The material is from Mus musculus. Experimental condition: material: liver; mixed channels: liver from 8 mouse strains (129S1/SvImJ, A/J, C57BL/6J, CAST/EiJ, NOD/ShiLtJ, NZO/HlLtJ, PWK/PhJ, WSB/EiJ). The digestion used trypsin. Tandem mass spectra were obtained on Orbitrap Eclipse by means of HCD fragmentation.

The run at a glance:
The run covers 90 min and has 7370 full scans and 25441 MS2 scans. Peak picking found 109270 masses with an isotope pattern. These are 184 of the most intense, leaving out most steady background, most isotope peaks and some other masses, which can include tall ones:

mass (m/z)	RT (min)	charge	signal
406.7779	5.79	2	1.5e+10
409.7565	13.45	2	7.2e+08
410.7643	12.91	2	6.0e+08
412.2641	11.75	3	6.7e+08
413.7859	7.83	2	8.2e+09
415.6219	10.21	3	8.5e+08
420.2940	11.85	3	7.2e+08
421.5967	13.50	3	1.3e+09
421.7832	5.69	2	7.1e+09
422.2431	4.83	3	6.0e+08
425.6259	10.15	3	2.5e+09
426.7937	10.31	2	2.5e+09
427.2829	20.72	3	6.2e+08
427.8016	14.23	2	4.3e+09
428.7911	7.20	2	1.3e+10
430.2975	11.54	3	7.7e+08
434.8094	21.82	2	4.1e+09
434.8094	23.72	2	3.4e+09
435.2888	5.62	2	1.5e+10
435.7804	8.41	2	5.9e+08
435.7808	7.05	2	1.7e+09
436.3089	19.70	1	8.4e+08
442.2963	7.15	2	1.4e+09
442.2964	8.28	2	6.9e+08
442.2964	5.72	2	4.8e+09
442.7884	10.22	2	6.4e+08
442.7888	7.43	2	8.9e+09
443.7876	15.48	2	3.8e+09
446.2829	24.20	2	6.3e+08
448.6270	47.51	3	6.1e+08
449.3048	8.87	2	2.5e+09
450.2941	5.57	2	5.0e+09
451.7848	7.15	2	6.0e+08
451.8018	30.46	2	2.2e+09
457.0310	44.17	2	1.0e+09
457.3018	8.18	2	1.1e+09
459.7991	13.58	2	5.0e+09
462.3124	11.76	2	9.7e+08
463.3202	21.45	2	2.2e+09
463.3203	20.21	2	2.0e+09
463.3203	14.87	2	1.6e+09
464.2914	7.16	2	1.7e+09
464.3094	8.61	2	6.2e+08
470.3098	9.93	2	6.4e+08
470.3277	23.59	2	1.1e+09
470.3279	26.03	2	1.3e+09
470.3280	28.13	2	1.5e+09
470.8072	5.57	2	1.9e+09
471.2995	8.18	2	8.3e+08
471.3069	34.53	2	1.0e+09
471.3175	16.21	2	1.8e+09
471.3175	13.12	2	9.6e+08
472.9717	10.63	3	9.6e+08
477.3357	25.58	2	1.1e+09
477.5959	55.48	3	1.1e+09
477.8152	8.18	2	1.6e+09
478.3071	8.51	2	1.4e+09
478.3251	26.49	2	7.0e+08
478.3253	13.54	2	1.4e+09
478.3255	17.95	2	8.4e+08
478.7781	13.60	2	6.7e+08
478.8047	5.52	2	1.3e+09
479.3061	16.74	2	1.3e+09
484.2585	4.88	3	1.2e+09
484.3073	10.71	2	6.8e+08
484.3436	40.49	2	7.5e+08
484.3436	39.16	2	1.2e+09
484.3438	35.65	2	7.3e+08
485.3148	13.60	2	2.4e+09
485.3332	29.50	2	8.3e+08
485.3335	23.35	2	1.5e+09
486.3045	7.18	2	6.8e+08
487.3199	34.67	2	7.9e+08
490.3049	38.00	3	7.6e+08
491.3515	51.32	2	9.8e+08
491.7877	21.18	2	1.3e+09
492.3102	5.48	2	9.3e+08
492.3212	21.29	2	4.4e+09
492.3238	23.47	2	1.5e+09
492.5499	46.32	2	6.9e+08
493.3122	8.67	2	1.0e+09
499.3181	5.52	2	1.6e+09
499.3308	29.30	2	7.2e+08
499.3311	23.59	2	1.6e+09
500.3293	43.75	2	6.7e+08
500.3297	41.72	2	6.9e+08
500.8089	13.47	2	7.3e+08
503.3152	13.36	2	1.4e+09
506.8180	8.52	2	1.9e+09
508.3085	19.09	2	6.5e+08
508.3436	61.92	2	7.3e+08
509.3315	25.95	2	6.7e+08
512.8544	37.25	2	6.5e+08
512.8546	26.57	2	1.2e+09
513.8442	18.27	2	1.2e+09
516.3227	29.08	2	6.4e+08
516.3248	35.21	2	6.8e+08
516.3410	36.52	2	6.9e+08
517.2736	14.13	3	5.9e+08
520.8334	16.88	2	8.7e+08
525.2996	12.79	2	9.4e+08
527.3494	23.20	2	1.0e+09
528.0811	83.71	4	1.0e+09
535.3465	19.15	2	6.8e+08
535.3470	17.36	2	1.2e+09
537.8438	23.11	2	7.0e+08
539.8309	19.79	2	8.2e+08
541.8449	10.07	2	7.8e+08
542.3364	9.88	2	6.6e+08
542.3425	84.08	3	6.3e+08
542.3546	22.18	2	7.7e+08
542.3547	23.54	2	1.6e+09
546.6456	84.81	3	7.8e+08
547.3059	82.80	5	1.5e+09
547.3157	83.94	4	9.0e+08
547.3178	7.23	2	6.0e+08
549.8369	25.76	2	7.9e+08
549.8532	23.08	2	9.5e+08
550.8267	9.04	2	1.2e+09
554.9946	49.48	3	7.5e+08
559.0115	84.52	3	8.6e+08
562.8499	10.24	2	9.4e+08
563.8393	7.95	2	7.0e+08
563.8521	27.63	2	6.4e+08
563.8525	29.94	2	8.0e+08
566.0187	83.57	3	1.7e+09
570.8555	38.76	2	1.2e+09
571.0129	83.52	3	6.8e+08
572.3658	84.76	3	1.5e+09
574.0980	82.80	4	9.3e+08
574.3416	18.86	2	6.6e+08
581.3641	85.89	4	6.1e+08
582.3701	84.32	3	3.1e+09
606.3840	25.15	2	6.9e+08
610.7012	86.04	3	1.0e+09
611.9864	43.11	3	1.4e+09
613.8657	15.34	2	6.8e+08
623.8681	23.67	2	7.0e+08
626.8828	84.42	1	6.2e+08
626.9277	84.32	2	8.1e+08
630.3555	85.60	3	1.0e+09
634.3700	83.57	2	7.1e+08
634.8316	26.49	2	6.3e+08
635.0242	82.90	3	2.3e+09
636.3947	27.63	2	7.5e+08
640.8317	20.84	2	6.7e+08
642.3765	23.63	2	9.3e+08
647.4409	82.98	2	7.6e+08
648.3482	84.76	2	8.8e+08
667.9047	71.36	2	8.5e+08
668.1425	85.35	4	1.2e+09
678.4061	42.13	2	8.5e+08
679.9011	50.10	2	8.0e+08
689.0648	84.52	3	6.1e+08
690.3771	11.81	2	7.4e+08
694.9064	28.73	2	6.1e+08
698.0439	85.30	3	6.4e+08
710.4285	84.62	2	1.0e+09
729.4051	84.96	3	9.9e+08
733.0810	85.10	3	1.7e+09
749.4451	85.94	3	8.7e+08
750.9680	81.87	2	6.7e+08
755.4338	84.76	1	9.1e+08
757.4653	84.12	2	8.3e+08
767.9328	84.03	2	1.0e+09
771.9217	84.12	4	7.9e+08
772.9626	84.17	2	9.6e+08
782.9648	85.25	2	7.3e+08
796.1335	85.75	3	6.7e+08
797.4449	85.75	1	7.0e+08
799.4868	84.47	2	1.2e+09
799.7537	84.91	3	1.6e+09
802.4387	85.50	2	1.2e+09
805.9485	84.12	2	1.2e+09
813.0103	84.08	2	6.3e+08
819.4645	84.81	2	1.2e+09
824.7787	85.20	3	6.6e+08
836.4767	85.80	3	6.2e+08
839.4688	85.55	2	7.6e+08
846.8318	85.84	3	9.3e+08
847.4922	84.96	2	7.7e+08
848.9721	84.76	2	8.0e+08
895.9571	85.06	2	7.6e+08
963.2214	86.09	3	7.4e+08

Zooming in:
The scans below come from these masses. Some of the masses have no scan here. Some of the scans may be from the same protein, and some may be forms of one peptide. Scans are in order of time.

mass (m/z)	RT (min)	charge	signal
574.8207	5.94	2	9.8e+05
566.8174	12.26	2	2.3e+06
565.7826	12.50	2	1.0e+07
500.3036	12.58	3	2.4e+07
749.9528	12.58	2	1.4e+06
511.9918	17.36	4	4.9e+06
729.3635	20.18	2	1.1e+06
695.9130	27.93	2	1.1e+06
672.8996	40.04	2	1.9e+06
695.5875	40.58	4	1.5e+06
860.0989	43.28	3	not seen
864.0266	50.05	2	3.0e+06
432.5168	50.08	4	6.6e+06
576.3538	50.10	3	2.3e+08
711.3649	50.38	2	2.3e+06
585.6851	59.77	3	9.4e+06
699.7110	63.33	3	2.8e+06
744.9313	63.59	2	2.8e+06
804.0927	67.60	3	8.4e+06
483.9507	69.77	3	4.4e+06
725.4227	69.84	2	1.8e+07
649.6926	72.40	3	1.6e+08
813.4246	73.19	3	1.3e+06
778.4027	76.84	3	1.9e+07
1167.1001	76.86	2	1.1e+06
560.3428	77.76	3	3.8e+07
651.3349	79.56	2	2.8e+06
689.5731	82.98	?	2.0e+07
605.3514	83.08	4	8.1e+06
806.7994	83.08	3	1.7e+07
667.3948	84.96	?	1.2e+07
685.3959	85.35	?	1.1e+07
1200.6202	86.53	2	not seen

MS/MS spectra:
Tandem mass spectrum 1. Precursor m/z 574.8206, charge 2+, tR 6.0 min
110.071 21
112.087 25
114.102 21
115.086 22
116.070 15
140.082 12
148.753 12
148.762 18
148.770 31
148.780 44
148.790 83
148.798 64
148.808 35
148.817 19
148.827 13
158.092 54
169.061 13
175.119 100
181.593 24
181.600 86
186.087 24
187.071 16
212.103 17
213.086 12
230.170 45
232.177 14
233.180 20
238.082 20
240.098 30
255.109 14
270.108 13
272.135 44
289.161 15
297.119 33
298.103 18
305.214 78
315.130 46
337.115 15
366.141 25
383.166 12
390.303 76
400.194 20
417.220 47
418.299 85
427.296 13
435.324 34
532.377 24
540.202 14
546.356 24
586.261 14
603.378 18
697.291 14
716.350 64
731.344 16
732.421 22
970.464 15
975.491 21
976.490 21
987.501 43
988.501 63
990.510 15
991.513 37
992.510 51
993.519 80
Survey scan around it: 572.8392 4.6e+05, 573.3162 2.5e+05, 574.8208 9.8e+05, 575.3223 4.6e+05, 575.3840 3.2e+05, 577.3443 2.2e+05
Matches:
  [TMTpro]-IQGEQNR (prob. 99%)
From: C-type lectin domain family 4 member F (Clec4f, P70194)
Annotation:
mz,ion
112.087,Imm-R-17
158.092,y1-17
175.119,y1
272.135,y2-17
289.161,y2
297.119,internal QGE-18
305.214,intact tag
315.130,internal QGE
390.303,a1
400.194,y3-17
417.220,y3
418.299,b1
546.356,b2
586.261,y5-17
603.378,b3
731.344,y6
732.421,b4

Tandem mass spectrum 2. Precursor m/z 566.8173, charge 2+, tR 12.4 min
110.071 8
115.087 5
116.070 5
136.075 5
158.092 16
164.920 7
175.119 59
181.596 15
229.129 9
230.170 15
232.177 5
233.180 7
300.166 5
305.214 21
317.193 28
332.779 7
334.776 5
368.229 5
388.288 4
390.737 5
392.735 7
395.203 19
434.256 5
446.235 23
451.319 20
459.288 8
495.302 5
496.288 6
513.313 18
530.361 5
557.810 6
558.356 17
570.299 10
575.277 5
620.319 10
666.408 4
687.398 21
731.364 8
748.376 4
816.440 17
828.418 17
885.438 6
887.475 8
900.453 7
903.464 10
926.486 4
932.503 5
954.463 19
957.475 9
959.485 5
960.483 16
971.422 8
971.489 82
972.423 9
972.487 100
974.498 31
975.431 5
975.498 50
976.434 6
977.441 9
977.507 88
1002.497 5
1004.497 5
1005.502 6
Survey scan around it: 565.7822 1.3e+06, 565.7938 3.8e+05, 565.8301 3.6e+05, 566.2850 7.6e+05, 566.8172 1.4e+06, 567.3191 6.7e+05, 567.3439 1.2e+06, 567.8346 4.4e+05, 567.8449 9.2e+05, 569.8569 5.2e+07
Matches:
  [TMTpro]-PGVEEAAR (prob. 99%)
From: NADPH:adrenodoxin oxidoreductase, mitochondrial (Fdxr, Q61578)
Annotation:
mz,ion
158.092,y1-17
175.119,y1
229.129,y2-17
300.166,y3-17
305.214,intact tag
317.193,y3
446.235,y4
459.288,b2
530.361,a3
557.810,prec-18(2+)
558.356,b3
575.277,y5
687.398,b4
731.364,y7
816.440,b5
887.475,b6

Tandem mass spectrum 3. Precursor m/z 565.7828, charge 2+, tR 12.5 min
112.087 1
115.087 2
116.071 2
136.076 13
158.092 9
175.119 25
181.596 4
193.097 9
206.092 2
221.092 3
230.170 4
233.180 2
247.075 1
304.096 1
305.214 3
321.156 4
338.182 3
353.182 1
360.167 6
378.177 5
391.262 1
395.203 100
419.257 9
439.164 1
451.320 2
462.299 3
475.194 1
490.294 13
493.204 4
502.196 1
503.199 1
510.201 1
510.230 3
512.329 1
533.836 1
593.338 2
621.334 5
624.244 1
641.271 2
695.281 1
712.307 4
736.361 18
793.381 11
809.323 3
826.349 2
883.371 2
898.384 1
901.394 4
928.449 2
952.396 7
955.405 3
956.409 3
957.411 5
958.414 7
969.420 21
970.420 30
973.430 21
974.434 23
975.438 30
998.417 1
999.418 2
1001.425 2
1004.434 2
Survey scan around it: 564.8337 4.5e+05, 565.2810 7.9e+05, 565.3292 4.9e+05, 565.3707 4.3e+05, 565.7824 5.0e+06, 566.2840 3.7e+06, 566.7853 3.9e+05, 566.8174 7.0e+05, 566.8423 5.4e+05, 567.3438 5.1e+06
Matches:
  [TMTpro]-NAMDGYR (prob. 99%)
From: Phospholipid-transporting ATPase 11C (Atp11c, Q9QZW0)
Annotation:
mz,ion
112.087,Imm-R-17
136.076,Imm-Y
158.092,y1-17
175.119,y1
193.097,internal GY-28
221.092,internal GY
247.075,internal MD
304.096,internal MDG
305.214,intact tag
321.156,y2-17
338.182,y2
378.177,y3-17
391.262,a1
395.203,y3
419.257,b1
462.299,a2
490.294,b2
493.204,y4-17
510.230,y4
593.338,a3
621.334,b3
624.244,y5-17
641.271,y5
695.281,y6-17
712.307,y6
736.361,b4
793.381,b5

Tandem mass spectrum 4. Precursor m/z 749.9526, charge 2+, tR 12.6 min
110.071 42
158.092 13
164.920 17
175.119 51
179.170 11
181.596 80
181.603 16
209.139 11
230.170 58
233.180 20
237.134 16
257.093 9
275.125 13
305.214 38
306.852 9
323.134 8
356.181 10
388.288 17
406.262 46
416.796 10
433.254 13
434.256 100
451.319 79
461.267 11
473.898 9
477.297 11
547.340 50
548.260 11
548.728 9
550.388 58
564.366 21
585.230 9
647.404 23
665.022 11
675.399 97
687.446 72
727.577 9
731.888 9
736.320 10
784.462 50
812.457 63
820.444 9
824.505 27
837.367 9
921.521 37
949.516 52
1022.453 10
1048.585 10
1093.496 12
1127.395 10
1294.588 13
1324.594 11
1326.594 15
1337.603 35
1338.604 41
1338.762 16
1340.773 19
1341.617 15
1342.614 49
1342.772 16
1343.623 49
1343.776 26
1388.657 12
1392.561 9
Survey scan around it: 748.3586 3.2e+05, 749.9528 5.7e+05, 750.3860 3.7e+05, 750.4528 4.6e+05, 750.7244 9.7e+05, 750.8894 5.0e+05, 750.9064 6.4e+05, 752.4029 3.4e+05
Matches:
  [TMTpro]-ELQHHVK[TMTpro] (prob. 99%)
From: Acyl-coenzyme A synthetase ACSM1, mitochondrial (Acsm1, Q91VA0)
Annotation:
mz,ion
110.071,Imm-H
209.139,internal HV-28
237.134,internal HV
275.125,internal HH
305.214,intact tag
406.262,a1
434.256,b1
451.319,y1
547.340,b2
550.388,y2
647.404,a3
675.399,b3
687.446,y3
784.462,a4
812.457,b4
824.505,y4
921.521,a5
949.516,b5
1048.585,b6

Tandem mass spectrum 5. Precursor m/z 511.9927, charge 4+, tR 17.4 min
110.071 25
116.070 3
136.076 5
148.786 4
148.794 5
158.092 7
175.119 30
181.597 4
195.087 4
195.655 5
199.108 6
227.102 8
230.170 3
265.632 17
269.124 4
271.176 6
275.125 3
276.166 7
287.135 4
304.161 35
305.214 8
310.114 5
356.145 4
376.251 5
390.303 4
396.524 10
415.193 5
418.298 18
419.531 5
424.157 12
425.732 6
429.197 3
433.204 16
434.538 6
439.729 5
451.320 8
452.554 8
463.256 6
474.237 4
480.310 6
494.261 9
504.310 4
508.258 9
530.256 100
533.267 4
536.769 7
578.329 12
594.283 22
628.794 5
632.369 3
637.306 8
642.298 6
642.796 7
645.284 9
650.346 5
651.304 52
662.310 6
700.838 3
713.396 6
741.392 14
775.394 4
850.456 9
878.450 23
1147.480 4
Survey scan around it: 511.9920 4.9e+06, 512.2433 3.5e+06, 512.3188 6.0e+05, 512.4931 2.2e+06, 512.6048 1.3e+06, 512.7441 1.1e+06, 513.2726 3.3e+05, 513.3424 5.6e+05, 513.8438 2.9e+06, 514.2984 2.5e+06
Matches:
  [TMTpro]-IC[Carbamidomethyl]YHHGDNVDPEER (prob. 99%)
From: Peroxisomal sarcosine oxidase (Pipox, Q9D826)
Annotation:
mz,ion
110.071,Imm-H
136.076,Imm-Y
158.092,y1-17
175.119,y1
195.087,internal HG
199.108,internal PE-28
227.102,internal PE
265.632,y4(2+)
275.125,internal HH
287.135,y2-17
304.161,y2
305.214,intact tag
310.114,internal HGD
356.145,internal PEE
390.303,a1
396.524,b7(3+)
415.193,y3-18
418.298,b1
424.157,internal HGDN
433.204,y3
434.538,b8(3+)
439.729,b4(2+)
508.258,b5(2+)
530.256,y4
536.769,b6(2+)
578.329,b2
594.283,b7(2+)
642.298,b8-18(2+)
642.796,b8-17(2+)
645.284,y5
651.304,b8(2+)
700.838,b9(2+)
713.396,a3
741.392,b3
850.456,a4
878.450,b4

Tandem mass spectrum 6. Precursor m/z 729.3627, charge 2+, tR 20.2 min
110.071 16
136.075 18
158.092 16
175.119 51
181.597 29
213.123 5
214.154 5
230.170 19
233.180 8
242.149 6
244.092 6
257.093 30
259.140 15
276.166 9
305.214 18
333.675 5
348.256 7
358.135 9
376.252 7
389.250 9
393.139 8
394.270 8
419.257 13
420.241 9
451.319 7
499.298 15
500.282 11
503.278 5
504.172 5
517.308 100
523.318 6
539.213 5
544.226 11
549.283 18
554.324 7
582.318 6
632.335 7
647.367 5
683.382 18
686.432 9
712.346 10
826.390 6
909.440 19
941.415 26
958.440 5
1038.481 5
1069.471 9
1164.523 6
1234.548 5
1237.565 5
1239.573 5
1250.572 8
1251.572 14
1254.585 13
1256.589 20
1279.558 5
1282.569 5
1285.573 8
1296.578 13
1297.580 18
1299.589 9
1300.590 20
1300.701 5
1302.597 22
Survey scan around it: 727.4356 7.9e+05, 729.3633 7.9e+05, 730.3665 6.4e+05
Matches:
  [TMTpro]-S[Formyl]EYNDQLTR (prob. 90%)
From: Carnitine O-palmitoyltransferase 2, mitochondrial (Cpt2, P52825)
Annotation:
mz,ion
136.075,Imm-Y
158.092,y1-17
175.119,y1
214.154,internal QL-28
242.149,internal QL
244.092,internal DQ
259.140,y2-17
276.166,y2
305.214,intact tag
358.135,internal NDQ
389.250,y3
393.139,internal YND
420.241,b1
499.298,y4-18
500.282,y4-17
517.308,y4
549.283,b2
632.335,y5
712.346,b3
826.390,b4
909.440,y7
941.415,b5
1038.481,y8
1069.471,b6

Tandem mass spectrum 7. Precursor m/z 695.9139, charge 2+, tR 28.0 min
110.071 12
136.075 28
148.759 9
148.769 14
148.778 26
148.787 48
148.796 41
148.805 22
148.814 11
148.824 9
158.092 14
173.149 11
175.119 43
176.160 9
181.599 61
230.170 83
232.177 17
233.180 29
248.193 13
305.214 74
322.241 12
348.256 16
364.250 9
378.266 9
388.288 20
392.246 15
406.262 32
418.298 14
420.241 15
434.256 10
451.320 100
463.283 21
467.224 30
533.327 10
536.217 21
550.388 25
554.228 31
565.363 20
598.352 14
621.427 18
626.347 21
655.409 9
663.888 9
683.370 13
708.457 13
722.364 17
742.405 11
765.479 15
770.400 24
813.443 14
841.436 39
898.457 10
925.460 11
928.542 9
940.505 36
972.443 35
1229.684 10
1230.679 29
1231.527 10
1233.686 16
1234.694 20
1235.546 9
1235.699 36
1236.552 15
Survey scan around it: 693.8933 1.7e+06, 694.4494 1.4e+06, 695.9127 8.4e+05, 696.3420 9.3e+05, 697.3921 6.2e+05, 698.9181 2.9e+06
Matches:
  [TMTpro]-TGYGSAVK[TMTpro] (prob. 99%)
From: Alcohol dehydrogenase 1 (Adh1, P00329)
Annotation:
mz,ion
136.075,Imm-Y
305.214,intact tag
378.266,a1
406.262,b1
451.320,y1
463.283,b2
550.388,y2
598.352,a3
621.427,y3
626.347,b3
683.370,b4
708.457,y4
742.405,a5
765.479,y5
770.400,b5
813.443,a6
841.436,b6
928.542,y6
940.505,b7

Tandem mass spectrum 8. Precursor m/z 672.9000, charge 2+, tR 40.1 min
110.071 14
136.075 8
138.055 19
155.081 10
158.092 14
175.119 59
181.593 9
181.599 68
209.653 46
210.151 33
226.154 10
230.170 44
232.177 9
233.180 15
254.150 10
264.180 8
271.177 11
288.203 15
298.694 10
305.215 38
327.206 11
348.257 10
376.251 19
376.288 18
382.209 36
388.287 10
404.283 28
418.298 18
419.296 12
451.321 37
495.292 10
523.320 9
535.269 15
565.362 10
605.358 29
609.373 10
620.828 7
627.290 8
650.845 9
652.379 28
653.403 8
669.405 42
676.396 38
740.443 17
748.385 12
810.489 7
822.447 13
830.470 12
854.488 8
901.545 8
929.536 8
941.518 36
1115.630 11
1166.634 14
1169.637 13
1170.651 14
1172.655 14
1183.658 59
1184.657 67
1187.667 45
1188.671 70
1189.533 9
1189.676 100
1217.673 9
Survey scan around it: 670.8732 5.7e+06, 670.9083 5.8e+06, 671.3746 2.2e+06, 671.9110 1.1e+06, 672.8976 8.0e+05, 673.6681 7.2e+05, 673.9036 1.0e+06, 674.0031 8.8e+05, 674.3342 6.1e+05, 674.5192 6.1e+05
Matches:
  [TMTpro]-VSNAPGVQIR (prob. 99%)
From: Phosphatidylcholine-sterol acyltransferase (Lcat, P16301)
Annotation:
mz,ion
158.092,y1-17
175.119,y1
254.150,internal PGV
271.177,y2-17
288.203,y2
305.215,intact tag
376.288,a1
382.209,internal PGVQ
404.283,b1
495.292,internal PGVQI
605.358,b3
652.379,y6-17
669.405,y6
676.396,b4
740.443,y7
830.470,b6
854.488,y8
901.545,a7
929.536,b7
941.518,y9

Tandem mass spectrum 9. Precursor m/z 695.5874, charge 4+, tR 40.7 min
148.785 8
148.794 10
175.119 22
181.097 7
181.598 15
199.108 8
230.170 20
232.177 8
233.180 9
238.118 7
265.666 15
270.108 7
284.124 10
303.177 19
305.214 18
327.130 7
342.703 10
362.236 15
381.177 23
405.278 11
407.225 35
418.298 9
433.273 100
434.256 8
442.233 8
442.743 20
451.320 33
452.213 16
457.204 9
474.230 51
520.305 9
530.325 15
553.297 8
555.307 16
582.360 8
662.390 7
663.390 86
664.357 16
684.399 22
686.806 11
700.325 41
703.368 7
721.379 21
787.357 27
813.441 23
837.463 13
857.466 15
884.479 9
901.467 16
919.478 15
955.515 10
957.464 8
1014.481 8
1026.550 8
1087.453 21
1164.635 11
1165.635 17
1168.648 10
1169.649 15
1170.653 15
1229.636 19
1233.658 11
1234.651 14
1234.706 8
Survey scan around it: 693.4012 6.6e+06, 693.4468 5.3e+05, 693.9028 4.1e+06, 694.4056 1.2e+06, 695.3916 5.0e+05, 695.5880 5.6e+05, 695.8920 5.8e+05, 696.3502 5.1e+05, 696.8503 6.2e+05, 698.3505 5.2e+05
Matches:
  [TMTpro]-GAPPGEAAAPGDGPGGGGSGGLSPEPSDR isolated at M+1 (prob. 99%)
From: Starch-binding domain-containing protein 1 (Stbd1, Q8C7E7)
Annotation:
mz,ion
175.119,y1
270.108,internal PGD
284.124,internal PGE
305.214,intact tag
327.130,internal PGDG
362.236,b1
381.177,internal PPGE
405.278,a2
433.273,b2
452.213,internal PPGEA
457.204,y4-17
474.230,y4
530.325,b3
684.399,b5
700.325,y6
787.357,y7
813.441,b6
884.479,b7
955.515,b8
957.464,y9
1014.481,y10
1026.550,b9

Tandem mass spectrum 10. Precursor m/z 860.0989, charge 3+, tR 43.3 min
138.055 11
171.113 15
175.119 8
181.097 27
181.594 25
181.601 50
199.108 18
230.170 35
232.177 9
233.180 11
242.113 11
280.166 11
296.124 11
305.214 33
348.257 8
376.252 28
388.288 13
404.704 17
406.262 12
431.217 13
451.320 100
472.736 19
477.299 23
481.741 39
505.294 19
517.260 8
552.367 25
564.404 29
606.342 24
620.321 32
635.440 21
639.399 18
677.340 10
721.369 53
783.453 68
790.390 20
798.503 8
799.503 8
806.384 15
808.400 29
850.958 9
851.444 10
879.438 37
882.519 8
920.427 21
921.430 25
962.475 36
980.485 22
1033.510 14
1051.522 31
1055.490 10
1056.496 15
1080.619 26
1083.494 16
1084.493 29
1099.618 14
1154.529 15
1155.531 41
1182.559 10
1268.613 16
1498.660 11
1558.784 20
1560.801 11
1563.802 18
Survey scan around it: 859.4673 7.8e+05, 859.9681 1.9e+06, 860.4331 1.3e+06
Matches:
  [TMTpro]-TAEDSATAMNSDPTVGSSTK[TMTpro] (prob. 99%)
From: RNA-binding protein 47 (Rbm47, Q91WT8)
Annotation:
mz,ion
171.113,internal PT-28
181.097,internal PT-18
199.108,internal PT
305.214,intact tag
406.262,b1
451.320,y1
477.299,b2
552.367,y2
606.342,b3
639.399,y3
721.369,b4
783.453,y5
790.390,b5-18
808.400,b5
851.444,a6
879.438,b6
882.519,y6
962.475,b7-18
980.485,b7
1033.510,b8-18
1051.522,b8
1080.619,y8
1182.559,b9
1498.660,b12
Apparently also in the isolation window: [TMTpro]-AEDGENYAIK[TMTpro], charge 2, m/z 859.47; its peaks: b2 505.294, y2 564.404, b3 620.321, y3 635.440, b4 677.340, y4 798.503, b5 806.384, b6 920.427, b7 1083.494, b8 1154.529

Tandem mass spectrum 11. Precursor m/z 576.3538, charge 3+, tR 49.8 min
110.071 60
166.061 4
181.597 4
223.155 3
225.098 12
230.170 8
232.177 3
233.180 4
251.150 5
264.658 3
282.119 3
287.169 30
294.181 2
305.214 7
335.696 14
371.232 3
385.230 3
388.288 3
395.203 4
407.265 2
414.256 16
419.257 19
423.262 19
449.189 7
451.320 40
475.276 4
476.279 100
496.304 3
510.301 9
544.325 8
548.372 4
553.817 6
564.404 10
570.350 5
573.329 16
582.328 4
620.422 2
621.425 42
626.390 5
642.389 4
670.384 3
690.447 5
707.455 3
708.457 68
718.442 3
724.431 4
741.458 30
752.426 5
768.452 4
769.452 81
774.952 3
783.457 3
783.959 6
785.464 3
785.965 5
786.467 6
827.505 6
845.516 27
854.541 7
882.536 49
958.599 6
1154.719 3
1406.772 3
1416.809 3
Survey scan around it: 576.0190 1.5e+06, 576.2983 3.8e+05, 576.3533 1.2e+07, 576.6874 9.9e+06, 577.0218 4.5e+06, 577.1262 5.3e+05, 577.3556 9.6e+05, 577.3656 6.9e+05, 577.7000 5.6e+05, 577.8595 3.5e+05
Matches:
  [TMTpro]-NGPPVIHSGIK[TMTpro] (prob. 99%)
From: Uricase (Uox, P25688)
Annotation:
mz,ion
110.071,Imm-H
223.155,internal IH-28
225.098,internal HS
251.150,internal IH
282.119,internal HSG
294.181,internal PPV
305.214,intact tag
395.203,internal IHSG
407.265,internal PPVI
414.256,y5-18(2+)
419.257,b1
423.262,y5(2+)
451.320,y1
476.279,b2
510.301,b7(2+)
544.325,internal PPVIH
553.817,b8(2+)
564.404,y2
570.350,prec-18(3+)
573.329,b3
582.328,b9(2+)
621.425,y3
626.390,y9(2+)
642.389,a4
670.384,b4
690.447,y4-18
708.457,y4
741.458,a5
752.426,b5-17
769.452,b5
827.505,y5-18
845.516,y5
854.541,a6
882.536,b6
958.599,y6
1154.719,y8

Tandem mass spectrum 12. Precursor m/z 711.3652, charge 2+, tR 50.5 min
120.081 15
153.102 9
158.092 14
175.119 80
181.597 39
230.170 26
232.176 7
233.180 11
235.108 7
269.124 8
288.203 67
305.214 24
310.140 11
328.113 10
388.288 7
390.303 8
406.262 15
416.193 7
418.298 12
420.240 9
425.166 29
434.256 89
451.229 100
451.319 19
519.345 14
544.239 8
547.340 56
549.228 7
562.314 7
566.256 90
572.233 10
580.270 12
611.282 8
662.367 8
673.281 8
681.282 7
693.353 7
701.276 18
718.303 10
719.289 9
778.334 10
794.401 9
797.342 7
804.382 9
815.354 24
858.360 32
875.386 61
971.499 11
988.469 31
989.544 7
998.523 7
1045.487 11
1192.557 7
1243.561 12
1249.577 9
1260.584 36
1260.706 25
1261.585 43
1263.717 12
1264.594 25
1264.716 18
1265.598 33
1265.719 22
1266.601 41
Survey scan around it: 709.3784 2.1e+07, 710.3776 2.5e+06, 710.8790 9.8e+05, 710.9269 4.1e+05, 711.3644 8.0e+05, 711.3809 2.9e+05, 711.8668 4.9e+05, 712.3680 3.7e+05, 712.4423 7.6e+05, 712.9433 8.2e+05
Matches:
  [TMTpro]-EIPPDDFER (prob. 99%)
From: Phospholipid-transporting ATPase 11C (Atp11c, Q9QZW0)
Annotation:
mz,ion
120.081,Imm-F
158.092,y1-17
175.119,y1
305.214,intact tag
310.140,internal PPD
328.113,internal PDD
406.262,a1
425.166,internal PPDD
434.256,b1
451.229,y3
519.345,a2
547.340,b2
549.228,y4-17
566.256,y4
572.233,internal PPDDF
681.282,y5
701.276,internal PPDDFE
778.334,y6
858.360,y7-17
875.386,y7
971.499,b6
988.469,y8

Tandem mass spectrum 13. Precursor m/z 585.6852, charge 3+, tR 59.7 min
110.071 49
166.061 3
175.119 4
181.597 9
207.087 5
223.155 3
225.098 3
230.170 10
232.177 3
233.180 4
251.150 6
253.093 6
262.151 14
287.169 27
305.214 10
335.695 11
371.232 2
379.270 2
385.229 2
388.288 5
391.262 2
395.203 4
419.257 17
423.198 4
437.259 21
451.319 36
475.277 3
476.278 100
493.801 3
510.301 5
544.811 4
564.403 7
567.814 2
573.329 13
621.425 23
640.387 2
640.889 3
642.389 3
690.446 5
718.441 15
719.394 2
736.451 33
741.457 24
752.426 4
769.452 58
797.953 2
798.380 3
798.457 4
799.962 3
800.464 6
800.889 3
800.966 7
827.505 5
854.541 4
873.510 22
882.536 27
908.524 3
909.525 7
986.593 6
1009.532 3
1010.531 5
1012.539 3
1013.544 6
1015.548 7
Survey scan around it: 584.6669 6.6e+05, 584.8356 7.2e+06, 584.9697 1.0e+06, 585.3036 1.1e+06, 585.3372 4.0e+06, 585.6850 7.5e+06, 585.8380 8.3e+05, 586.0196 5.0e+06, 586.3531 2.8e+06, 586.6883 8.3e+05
Compared with scan 11, this peptide measures about 27.99 Da heavier. Recurring here: scan 11's b2, b3, b5, b6, b7(2+), y1, y2 and y3. Moved by the same mass, divided by the ion's charge: that scan's b8(2+) to 567.814, y4 to 736.451, y5 to 873.510, y5(2+) to 437.259, y6 to 986.593.
Matches:
  [TMTpro]-NGPPVIHS[Formyl]GIK[TMTpro] (prob. 90%)
From: Uricase (Uox, P25688)
Annotation:
mz,ion
110.071,Imm-H
223.155,internal IH-28
225.098,internal HS[Formyl]-28
251.150,internal IH
253.093,internal HS[Formyl]
305.214,intact tag
391.262,a1
419.257,b1
423.198,internal IHS[Formyl]G
437.259,y5(2+)
451.319,y1
476.278,b2
493.801,y6(2+)
510.301,b7(2+)
564.403,y2
567.814,b8(2+)
573.329,b3
621.425,y3
640.387,y9(2+)
640.889,y9(2+) isotope
718.441,y4-18
736.451,y4
741.457,a5
752.426,b5-17
769.452,b5
854.541,a6
873.510,y5
882.536,b6
986.593,y6

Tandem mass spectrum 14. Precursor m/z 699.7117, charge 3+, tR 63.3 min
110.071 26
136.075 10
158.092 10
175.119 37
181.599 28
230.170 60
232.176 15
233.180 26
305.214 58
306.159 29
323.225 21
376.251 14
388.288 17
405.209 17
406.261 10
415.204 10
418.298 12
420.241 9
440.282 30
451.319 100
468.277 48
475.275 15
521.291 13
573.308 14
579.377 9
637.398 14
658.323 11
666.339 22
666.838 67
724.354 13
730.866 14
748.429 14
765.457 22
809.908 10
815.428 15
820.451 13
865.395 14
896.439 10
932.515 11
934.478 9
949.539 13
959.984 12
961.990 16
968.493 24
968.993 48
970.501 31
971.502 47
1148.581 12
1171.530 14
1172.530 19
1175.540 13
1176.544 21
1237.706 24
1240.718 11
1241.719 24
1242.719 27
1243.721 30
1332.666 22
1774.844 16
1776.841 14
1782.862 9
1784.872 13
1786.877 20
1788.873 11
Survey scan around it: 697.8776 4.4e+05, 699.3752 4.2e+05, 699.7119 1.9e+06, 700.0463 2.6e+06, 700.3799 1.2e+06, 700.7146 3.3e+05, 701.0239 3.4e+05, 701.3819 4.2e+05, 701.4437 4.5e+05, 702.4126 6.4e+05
Matches:
  [TMTpro]-YPIRDHMDQWK[TMTpro] (prob. 99%)
From: Sterol 26-hydroxylase, mitochondrial (Cyp27a1, Q9DBG1)
Annotation:
mz,ion
110.071,Imm-H
136.075,Imm-Y
305.214,intact tag
440.282,a1
451.319,y1
468.277,b1
475.275,b5(2+)
637.398,y2
658.323,b8-17(2+)
666.838,b8(2+)
730.866,b9(2+)
748.429,y3-17
765.457,y3
815.428,y10(2+)
932.515,b5-17
949.539,b5
1148.581,y6
1332.666,b8

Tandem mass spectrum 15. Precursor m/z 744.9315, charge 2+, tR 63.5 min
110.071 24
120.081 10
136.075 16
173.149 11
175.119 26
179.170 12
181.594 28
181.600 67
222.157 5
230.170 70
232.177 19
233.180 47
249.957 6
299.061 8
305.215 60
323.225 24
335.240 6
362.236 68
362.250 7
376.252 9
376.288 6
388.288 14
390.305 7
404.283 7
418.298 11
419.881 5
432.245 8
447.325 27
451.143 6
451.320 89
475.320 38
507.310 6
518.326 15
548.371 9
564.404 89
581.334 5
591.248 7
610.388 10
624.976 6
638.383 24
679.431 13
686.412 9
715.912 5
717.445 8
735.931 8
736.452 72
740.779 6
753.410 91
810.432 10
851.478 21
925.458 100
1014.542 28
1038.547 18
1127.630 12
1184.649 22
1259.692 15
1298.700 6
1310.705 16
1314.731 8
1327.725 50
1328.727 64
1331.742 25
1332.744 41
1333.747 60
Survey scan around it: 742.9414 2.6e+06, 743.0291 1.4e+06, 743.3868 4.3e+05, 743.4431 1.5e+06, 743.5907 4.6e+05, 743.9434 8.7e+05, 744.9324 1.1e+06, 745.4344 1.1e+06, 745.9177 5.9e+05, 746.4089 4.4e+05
Matches:
  [TMTpro]-GIYDGDLK[TMTpro] (prob. 99%)
From: Hepatic sodium/bile acid cotransporter (Slc10a1, O08705)
Annotation:
mz,ion
136.075,Imm-Y
305.215,intact tag
362.236,b1
447.325,a2
451.143,internal YDGD
451.320,y1
475.320,b2
564.404,y2
610.388,a3
638.383,b3
679.431,y3
735.931,prec-18(2+)
736.452,y4
753.410,b4
810.432,b5
851.478,y5
925.458,b6
1014.542,y6
1038.547,b7
1127.630,y7

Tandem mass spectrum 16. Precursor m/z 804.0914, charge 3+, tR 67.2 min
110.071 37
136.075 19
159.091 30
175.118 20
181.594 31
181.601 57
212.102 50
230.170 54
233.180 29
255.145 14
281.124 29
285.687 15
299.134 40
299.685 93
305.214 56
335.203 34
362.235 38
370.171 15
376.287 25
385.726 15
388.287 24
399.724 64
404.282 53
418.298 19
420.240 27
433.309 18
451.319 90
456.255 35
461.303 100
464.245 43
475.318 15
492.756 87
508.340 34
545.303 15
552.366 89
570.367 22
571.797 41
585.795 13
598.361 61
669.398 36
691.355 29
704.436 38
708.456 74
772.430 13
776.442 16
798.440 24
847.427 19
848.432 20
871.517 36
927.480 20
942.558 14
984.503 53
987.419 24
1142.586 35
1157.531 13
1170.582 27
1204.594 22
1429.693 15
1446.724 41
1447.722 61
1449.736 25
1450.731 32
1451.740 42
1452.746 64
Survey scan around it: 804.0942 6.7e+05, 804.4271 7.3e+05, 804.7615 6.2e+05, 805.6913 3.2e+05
Matches:
  [TMTpro]-GVHAEEGWPNSAYGVTK[TMTpro] (prob. 99%)
From: Carbonyl reductase [NADPH] 1 (Cbr1, P48758)
Annotation:
mz,ion
110.071,Imm-H
136.075,Imm-Y
159.091,Imm-W
212.102,internal PN
281.124,internal PNS-18
299.134,internal PNS
299.685,b3(2+)
305.214,intact tag
335.203,b4(2+)
362.235,b1
370.171,internal PNSA
399.724,b5(2+)
433.309,a2
451.319,y1
461.303,b2
464.245,b6(2+)
492.756,b7(2+)
552.366,y2
570.367,a3
585.795,b8(2+)
598.361,b3
669.398,b4
708.456,y4
798.440,b5
871.517,y5
927.480,b6
942.558,y6
984.503,b7
1142.586,a8
1170.582,b8

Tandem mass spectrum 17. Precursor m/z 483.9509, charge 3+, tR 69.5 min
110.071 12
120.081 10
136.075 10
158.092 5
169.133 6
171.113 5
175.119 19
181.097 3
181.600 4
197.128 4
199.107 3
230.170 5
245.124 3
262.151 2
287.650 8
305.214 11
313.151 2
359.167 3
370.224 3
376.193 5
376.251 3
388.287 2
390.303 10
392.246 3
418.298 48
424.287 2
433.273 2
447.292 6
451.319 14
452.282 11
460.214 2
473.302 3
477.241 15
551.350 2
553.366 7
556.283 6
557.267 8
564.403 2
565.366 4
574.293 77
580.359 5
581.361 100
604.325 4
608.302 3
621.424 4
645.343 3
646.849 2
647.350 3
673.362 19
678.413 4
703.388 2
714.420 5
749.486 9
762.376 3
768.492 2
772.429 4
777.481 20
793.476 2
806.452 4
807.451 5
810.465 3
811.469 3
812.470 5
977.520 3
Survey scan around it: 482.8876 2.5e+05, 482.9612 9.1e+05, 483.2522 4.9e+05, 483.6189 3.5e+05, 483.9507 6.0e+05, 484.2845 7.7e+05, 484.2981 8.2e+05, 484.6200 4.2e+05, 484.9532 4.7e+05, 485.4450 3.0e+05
Matches:
  [TMTpro]-LYPVVPTNSR (prob. 99%)
From: Sterol 26-hydroxylase, mitochondrial (Cyp27a1, Q9DBG1)
Annotation:
mz,ion
136.075,Imm-Y
158.092,y1-17
169.133,internal PV-28
171.113,internal PT-28
175.119,y1
181.097,internal PT-18
197.128,internal PV
199.107,internal PT
245.124,y2-17
262.151,y2
287.650,y5(2+)
305.214,intact tag
313.151,internal PTN
359.167,y3-17
376.193,y3
390.303,a1
418.298,b1
460.214,y4-17
477.241,y4
553.366,a2
556.283,y5-18
557.267,y5-17
574.293,y5
581.361,b2
673.362,y6
678.413,b3
749.486,a4
772.429,y7
777.481,b4

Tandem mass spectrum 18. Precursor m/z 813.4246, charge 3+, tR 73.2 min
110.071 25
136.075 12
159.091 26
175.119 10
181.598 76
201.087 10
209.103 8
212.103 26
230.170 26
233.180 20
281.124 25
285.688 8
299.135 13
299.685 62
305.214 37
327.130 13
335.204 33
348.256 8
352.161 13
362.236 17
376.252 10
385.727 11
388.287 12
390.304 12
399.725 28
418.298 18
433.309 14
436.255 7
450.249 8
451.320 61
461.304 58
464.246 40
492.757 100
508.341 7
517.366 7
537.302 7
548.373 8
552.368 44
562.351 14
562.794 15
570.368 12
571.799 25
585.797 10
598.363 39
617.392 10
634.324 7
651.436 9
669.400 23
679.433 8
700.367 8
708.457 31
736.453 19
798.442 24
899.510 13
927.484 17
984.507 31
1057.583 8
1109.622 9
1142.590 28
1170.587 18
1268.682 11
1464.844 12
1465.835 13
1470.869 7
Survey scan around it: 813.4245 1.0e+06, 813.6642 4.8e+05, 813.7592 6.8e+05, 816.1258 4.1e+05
Matches:
  [TMTpro]-GVHAEEGWPNS[Formyl]AYGVTK[TMTpro] (prob. 30%)
  [TMTpro]-GVHAEEGWPNSAYGVT[Formyl]K[TMTpro] (prob. 10%)
From: Carbonyl reductase [NADPH] 1 (Cbr1, P48758), if the peptide is right
Annotation, assuming the first:
mz,ion
110.071,Imm-H
136.075,Imm-Y
159.091,Imm-W
201.087,internal AE
209.103,internal HA
212.103,internal PN
299.685,b3(2+)
305.214,intact tag
327.130,internal PNS[Formyl]
335.204,b4(2+)
362.236,b1
399.725,b5(2+)
433.309,a2
451.320,y1
461.304,b2
464.246,b6(2+)
492.757,b7(2+)
552.368,y2
570.368,a3
585.797,b8(2+)
598.363,b3
634.324,b9(2+)
651.436,y3
669.400,b4
708.457,y4
798.442,b5
927.484,b6
984.507,b7
1057.583,y7
1142.590,a8
1170.587,b8
1268.682,y9

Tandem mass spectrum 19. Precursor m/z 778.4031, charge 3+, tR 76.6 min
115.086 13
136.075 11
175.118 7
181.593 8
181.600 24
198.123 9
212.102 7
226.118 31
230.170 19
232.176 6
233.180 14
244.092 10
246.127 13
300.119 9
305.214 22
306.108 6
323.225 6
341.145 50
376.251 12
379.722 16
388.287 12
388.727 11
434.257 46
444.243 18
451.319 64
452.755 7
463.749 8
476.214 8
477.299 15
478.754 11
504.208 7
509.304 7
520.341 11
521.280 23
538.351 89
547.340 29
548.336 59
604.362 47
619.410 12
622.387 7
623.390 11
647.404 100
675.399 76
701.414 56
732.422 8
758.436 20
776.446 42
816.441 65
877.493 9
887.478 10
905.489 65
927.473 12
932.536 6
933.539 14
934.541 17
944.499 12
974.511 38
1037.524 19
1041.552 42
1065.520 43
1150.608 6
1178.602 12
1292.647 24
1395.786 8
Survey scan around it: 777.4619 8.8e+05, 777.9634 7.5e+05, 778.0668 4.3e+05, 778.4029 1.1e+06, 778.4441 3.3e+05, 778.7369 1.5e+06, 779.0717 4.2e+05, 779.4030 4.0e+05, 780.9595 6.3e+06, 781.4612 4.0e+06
Matches:
  [TMTpro]-ELGATEC[Carbamidomethyl]INPQDYSK[TMTpro] (prob. 99%)
From: Alcohol dehydrogenase 1 (Adh1, P00329)
Annotation:
mz,ion
136.075,Imm-Y
198.123,internal PQ-28
212.102,internal NP
226.118,internal PQ
244.092,internal QD
305.214,intact tag
341.145,internal PQD
434.257,b1
451.319,y1
463.749,y5-18(2+)
504.208,internal TEC[Carbamidomethyl]I
520.341,y2-18
521.280,y6(2+)
538.351,y2
547.340,b2
604.362,b3
647.404,a4
675.399,b4
701.414,y3
758.436,b5-18
776.446,b5
816.441,y4
877.493,a6
887.478,b6-18
905.489,b6
927.473,y5-17
944.499,y5
1037.524,a7
1041.552,y6
1065.520,b7
1150.608,a8
1178.602,b8
1292.647,b9

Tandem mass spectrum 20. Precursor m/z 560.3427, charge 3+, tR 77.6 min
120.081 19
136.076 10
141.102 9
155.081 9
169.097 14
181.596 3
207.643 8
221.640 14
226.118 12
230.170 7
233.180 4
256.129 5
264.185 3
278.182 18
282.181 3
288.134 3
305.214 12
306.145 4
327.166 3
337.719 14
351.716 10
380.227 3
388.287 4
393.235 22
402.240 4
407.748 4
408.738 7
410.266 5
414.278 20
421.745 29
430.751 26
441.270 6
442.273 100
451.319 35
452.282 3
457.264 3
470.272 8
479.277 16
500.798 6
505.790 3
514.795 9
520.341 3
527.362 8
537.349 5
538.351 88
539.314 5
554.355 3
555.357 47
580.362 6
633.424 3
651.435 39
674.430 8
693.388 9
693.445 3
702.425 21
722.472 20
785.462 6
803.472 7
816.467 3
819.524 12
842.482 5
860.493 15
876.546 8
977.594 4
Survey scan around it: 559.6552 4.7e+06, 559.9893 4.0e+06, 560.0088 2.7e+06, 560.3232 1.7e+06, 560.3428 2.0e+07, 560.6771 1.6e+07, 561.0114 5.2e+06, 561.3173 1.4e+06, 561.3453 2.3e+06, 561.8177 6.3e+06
Matches:
  [TMTpro]-HLFTGPALSK[TMTpro] (prob. 99%)
From: Fumarylacetoacetase (Fah, P35505)
Annotation:
mz,ion
120.081,Imm-F
141.102,internal PA-28
155.081,internal GP
169.097,internal PA
221.640,b1(2+)
226.118,internal GPA
256.129,internal TGP
278.182,b2(2+)
282.181,internal PAL
288.134,internal FTG-18
305.214,intact tag
306.145,internal FTG
327.166,internal TGPA
351.716,b3(2+)
393.235,b4-18(2+)
402.240,b4(2+)
410.266,y5(2+)
414.278,a1
421.745,b5-18(2+)
430.751,b5(2+)
442.273,b1
451.319,y1
470.272,b6-18(2+)
479.277,b6(2+)
505.790,b7-18(2+)
514.795,b7(2+)
520.341,y2-18
527.362,a2
537.349,b2-18
538.351,y2
555.357,b2
633.424,y3-18
651.435,y3
674.430,a3
702.425,b3
722.472,y4
785.462,b4-18
803.472,b4
819.524,y5
842.482,b5-18
860.493,b5
876.546,y6
977.594,y7

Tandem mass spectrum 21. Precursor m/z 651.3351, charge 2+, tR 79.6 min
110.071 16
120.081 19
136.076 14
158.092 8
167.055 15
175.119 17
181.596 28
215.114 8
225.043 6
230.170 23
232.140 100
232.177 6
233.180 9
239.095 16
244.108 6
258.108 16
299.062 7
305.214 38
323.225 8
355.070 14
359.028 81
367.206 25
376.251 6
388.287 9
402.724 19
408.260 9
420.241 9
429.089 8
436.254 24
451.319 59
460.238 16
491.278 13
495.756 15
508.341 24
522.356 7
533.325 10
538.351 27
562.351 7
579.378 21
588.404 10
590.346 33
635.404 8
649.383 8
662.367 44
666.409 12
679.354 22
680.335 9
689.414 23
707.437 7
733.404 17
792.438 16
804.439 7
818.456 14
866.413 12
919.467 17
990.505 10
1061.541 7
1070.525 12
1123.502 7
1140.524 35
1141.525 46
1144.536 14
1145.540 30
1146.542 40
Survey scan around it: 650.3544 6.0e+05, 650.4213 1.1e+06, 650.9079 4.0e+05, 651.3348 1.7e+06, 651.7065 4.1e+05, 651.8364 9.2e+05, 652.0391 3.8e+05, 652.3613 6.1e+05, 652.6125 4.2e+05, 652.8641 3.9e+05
Matches:
  [TMTpro]-MWGLYDGR (prob. 99%)
From: Cytochrome P450 3A13 (Cyp3a13, Q64464)
Annotation:
mz,ion
136.076,Imm-Y
158.092,y1-17
175.119,y1
215.114,y2-17
232.140,y2
305.214,intact tag
408.260,a1
436.254,b1
679.354,b3
680.335,y6
792.438,b4
866.413,y7
1070.525,b6

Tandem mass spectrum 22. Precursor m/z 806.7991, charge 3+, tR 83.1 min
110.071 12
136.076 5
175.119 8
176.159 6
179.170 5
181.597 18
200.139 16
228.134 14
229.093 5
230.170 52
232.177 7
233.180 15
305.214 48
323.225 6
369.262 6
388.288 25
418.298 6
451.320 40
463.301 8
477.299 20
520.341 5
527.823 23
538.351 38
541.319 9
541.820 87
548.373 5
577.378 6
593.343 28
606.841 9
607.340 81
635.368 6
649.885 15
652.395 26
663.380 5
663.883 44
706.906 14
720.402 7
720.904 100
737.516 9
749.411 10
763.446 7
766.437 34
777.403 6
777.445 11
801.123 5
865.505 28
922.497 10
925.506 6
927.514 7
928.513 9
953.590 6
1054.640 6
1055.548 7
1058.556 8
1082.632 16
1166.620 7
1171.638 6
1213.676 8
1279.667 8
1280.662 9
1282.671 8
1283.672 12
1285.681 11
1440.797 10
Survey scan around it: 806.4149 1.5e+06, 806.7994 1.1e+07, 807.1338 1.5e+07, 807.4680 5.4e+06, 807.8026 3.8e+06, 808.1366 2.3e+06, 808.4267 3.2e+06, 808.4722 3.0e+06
Matches:
  [TMTpro]-K[TMTpro]SEEMLNIVNNSK[TMTpro] (prob. 99%)
From: Cytochrome P450 1A2 (Cyp1a2, P00186)
Annotation:
mz,ion
200.139,internal LN-28
228.134,internal LN
229.093,internal NN
305.214,intact tag
369.262,b1(2+)
451.320,y1
477.299,b3(2+)
520.341,y2-18
538.351,y2
541.820,b4(2+)
607.340,b5(2+)
635.368,y3-17
652.395,y3
663.883,b6(2+)
720.904,b7(2+)
737.516,b1
749.411,y4-17
766.437,y4
777.445,b8(2+)
801.123,prec-17(3+)
865.505,y5
953.590,b3
1054.640,a4
1082.632,b4
1213.676,b5
1440.797,b7

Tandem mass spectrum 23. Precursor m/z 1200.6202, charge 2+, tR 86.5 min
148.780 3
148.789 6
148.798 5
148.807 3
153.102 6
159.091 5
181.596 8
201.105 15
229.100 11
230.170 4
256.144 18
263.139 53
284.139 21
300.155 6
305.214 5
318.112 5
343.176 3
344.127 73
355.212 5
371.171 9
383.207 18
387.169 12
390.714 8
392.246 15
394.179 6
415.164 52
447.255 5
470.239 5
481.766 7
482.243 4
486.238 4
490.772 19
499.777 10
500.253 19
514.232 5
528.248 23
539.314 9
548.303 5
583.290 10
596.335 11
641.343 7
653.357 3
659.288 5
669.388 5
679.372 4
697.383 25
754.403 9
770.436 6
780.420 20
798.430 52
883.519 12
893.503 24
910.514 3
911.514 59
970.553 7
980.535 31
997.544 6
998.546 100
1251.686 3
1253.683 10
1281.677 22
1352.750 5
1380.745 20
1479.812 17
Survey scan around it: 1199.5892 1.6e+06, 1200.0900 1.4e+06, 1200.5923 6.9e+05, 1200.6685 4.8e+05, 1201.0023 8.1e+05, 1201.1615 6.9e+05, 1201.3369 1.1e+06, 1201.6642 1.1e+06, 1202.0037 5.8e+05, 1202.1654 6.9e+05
Matches:
  [TMTpro]-SFGTTISPWVVPMDALMPF (prob. 99%)
From: Fumarylacetoacetase (Fah, P35505)
Annotation:
mz,ion
159.091,Imm-W
201.105,internal PM-28
229.100,internal PM
256.144,internal PW-28
263.139,y2
284.139,internal PW
300.155,internal DAL
305.214,intact tag
318.112,internal MDA
344.127,internal PMD
371.171,internal SPW
383.207,internal PWV
392.246,b1
394.179,y3
415.164,internal PMDA
470.239,internal SPWV
528.248,internal PMDAL
539.314,b2
596.335,b3
659.288,internal PMDALM
669.388,a4
679.372,b4-18
697.383,b4
770.436,a5
780.420,b5-18
798.430,b5
883.519,a6
893.503,b6-18
911.514,b6
970.553,a7
980.535,b7-18
998.546,b7
1253.683,a9
1281.677,b9
1352.750,a10
1380.745,b10
1479.812,b11

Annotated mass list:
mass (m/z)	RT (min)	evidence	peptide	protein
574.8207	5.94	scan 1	[TMTpro]-IQGEQNR	Clec4f
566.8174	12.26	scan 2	[TMTpro]-PGVEEAAR	Fdxr
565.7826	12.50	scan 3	[TMTpro]-NAMDGYR	Atp11c
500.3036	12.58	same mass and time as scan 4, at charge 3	[TMTpro]-ELQHHVK[TMTpro]	Acsm1
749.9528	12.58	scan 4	[TMTpro]-ELQHHVK[TMTpro]	Acsm1
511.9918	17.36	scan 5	[TMTpro]-IC[Carbamidomethyl]YHHGDNVDPEER	Pipox
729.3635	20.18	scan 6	[TMTpro]-S[Formyl]EYNDQLTR	Cpt2
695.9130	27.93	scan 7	[TMTpro]-TGYGSAVK[TMTpro]	Adh1
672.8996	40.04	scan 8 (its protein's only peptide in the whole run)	[TMTpro]-VSNAPGVQIR	Lcat (rests on one peptide)
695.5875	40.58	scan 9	[TMTpro]-GAPPGEAAAPGDGPGGGGSGGLSPEPSDR isolated at M+1	Stbd1
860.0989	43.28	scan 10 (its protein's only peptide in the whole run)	[TMTpro]-TAEDSATAMNSDPTVGSSTK[TMTpro]	Rbm47 (rests on one peptide)
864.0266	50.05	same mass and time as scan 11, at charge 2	[TMTpro]-NGPPVIHSGIK[TMTpro]	Uox
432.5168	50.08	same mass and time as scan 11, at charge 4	[TMTpro]-NGPPVIHSGIK[TMTpro]	Uox
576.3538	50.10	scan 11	[TMTpro]-NGPPVIHSGIK[TMTpro]	Uox
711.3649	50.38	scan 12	[TMTpro]-EIPPDDFER	Atp11c
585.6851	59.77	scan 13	[TMTpro]-NGPPVIHS[Formyl]GIK[TMTpro]	Uox
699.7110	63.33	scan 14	[TMTpro]-YPIRDHMDQWK[TMTpro]	Cyp27a1
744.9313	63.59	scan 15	[TMTpro]-GIYDGDLK[TMTpro]	Slc10a1
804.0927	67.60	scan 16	[TMTpro]-GVHAEEGWPNSAYGVTK[TMTpro]	Cbr1
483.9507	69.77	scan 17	[TMTpro]-LYPVVPTNSR	Cyp27a1
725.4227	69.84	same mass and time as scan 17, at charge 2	[TMTpro]-LYPVVPTNSR	Cyp27a1
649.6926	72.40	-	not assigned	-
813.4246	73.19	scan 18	[TMTpro]-GVHAEEGWPNS[Formyl]AYGVTK[TMTpro] (only a guess)	Cbr1, if the peptide is right
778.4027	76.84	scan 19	[TMTpro]-ELGATEC[Carbamidomethyl]INPQDYSK[TMTpro]	Adh1
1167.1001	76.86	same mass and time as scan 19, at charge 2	[TMTpro]-ELGATEC[Carbamidomethyl]INPQDYSK[TMTpro]	Adh1
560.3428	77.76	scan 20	[TMTpro]-HLFTGPALSK[TMTpro]	Fah
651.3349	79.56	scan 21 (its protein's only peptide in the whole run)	[TMTpro]-MWGLYDGR	Cyp3a13 (rests on one peptide)
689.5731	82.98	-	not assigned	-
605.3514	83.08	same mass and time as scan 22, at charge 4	[TMTpro]-K[TMTpro]SEEMLNIVNNSK[TMTpro]	Cyp1a2
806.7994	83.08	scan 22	[TMTpro]-K[TMTpro]SEEMLNIVNNSK[TMTpro]	Cyp1a2
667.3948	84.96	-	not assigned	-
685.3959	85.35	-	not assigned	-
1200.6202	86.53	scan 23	[TMTpro]-SFGTTISPWVVPMDALMPF	Fah

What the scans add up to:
- Scans 3 and 12: 2 peptides of Phospholipid-transporting ATPase 11C (Atp11c, Q9QZW0). These scans cover residues 588-594 and 602-610 of its 1129 residues.
- Scans 7 and 19: 2 peptides of Alcohol dehydrogenase 1 (Adh1, P00329). These scans cover residues 179-186 and 235-249 of its 375 residues.
- Scans 14 and 17: 2 peptides of Sterol 26-hydroxylase, mitochondrial (Cyp27a1, Q9DBG1). These scans cover residues 126-136 and 398-407 of its 533 residues.
- Scans 20 and 23: 2 peptides of Fumarylacetoacetase (Fah, P35505). These scans cover residues 48-57 and 254-272 of its 419 residues.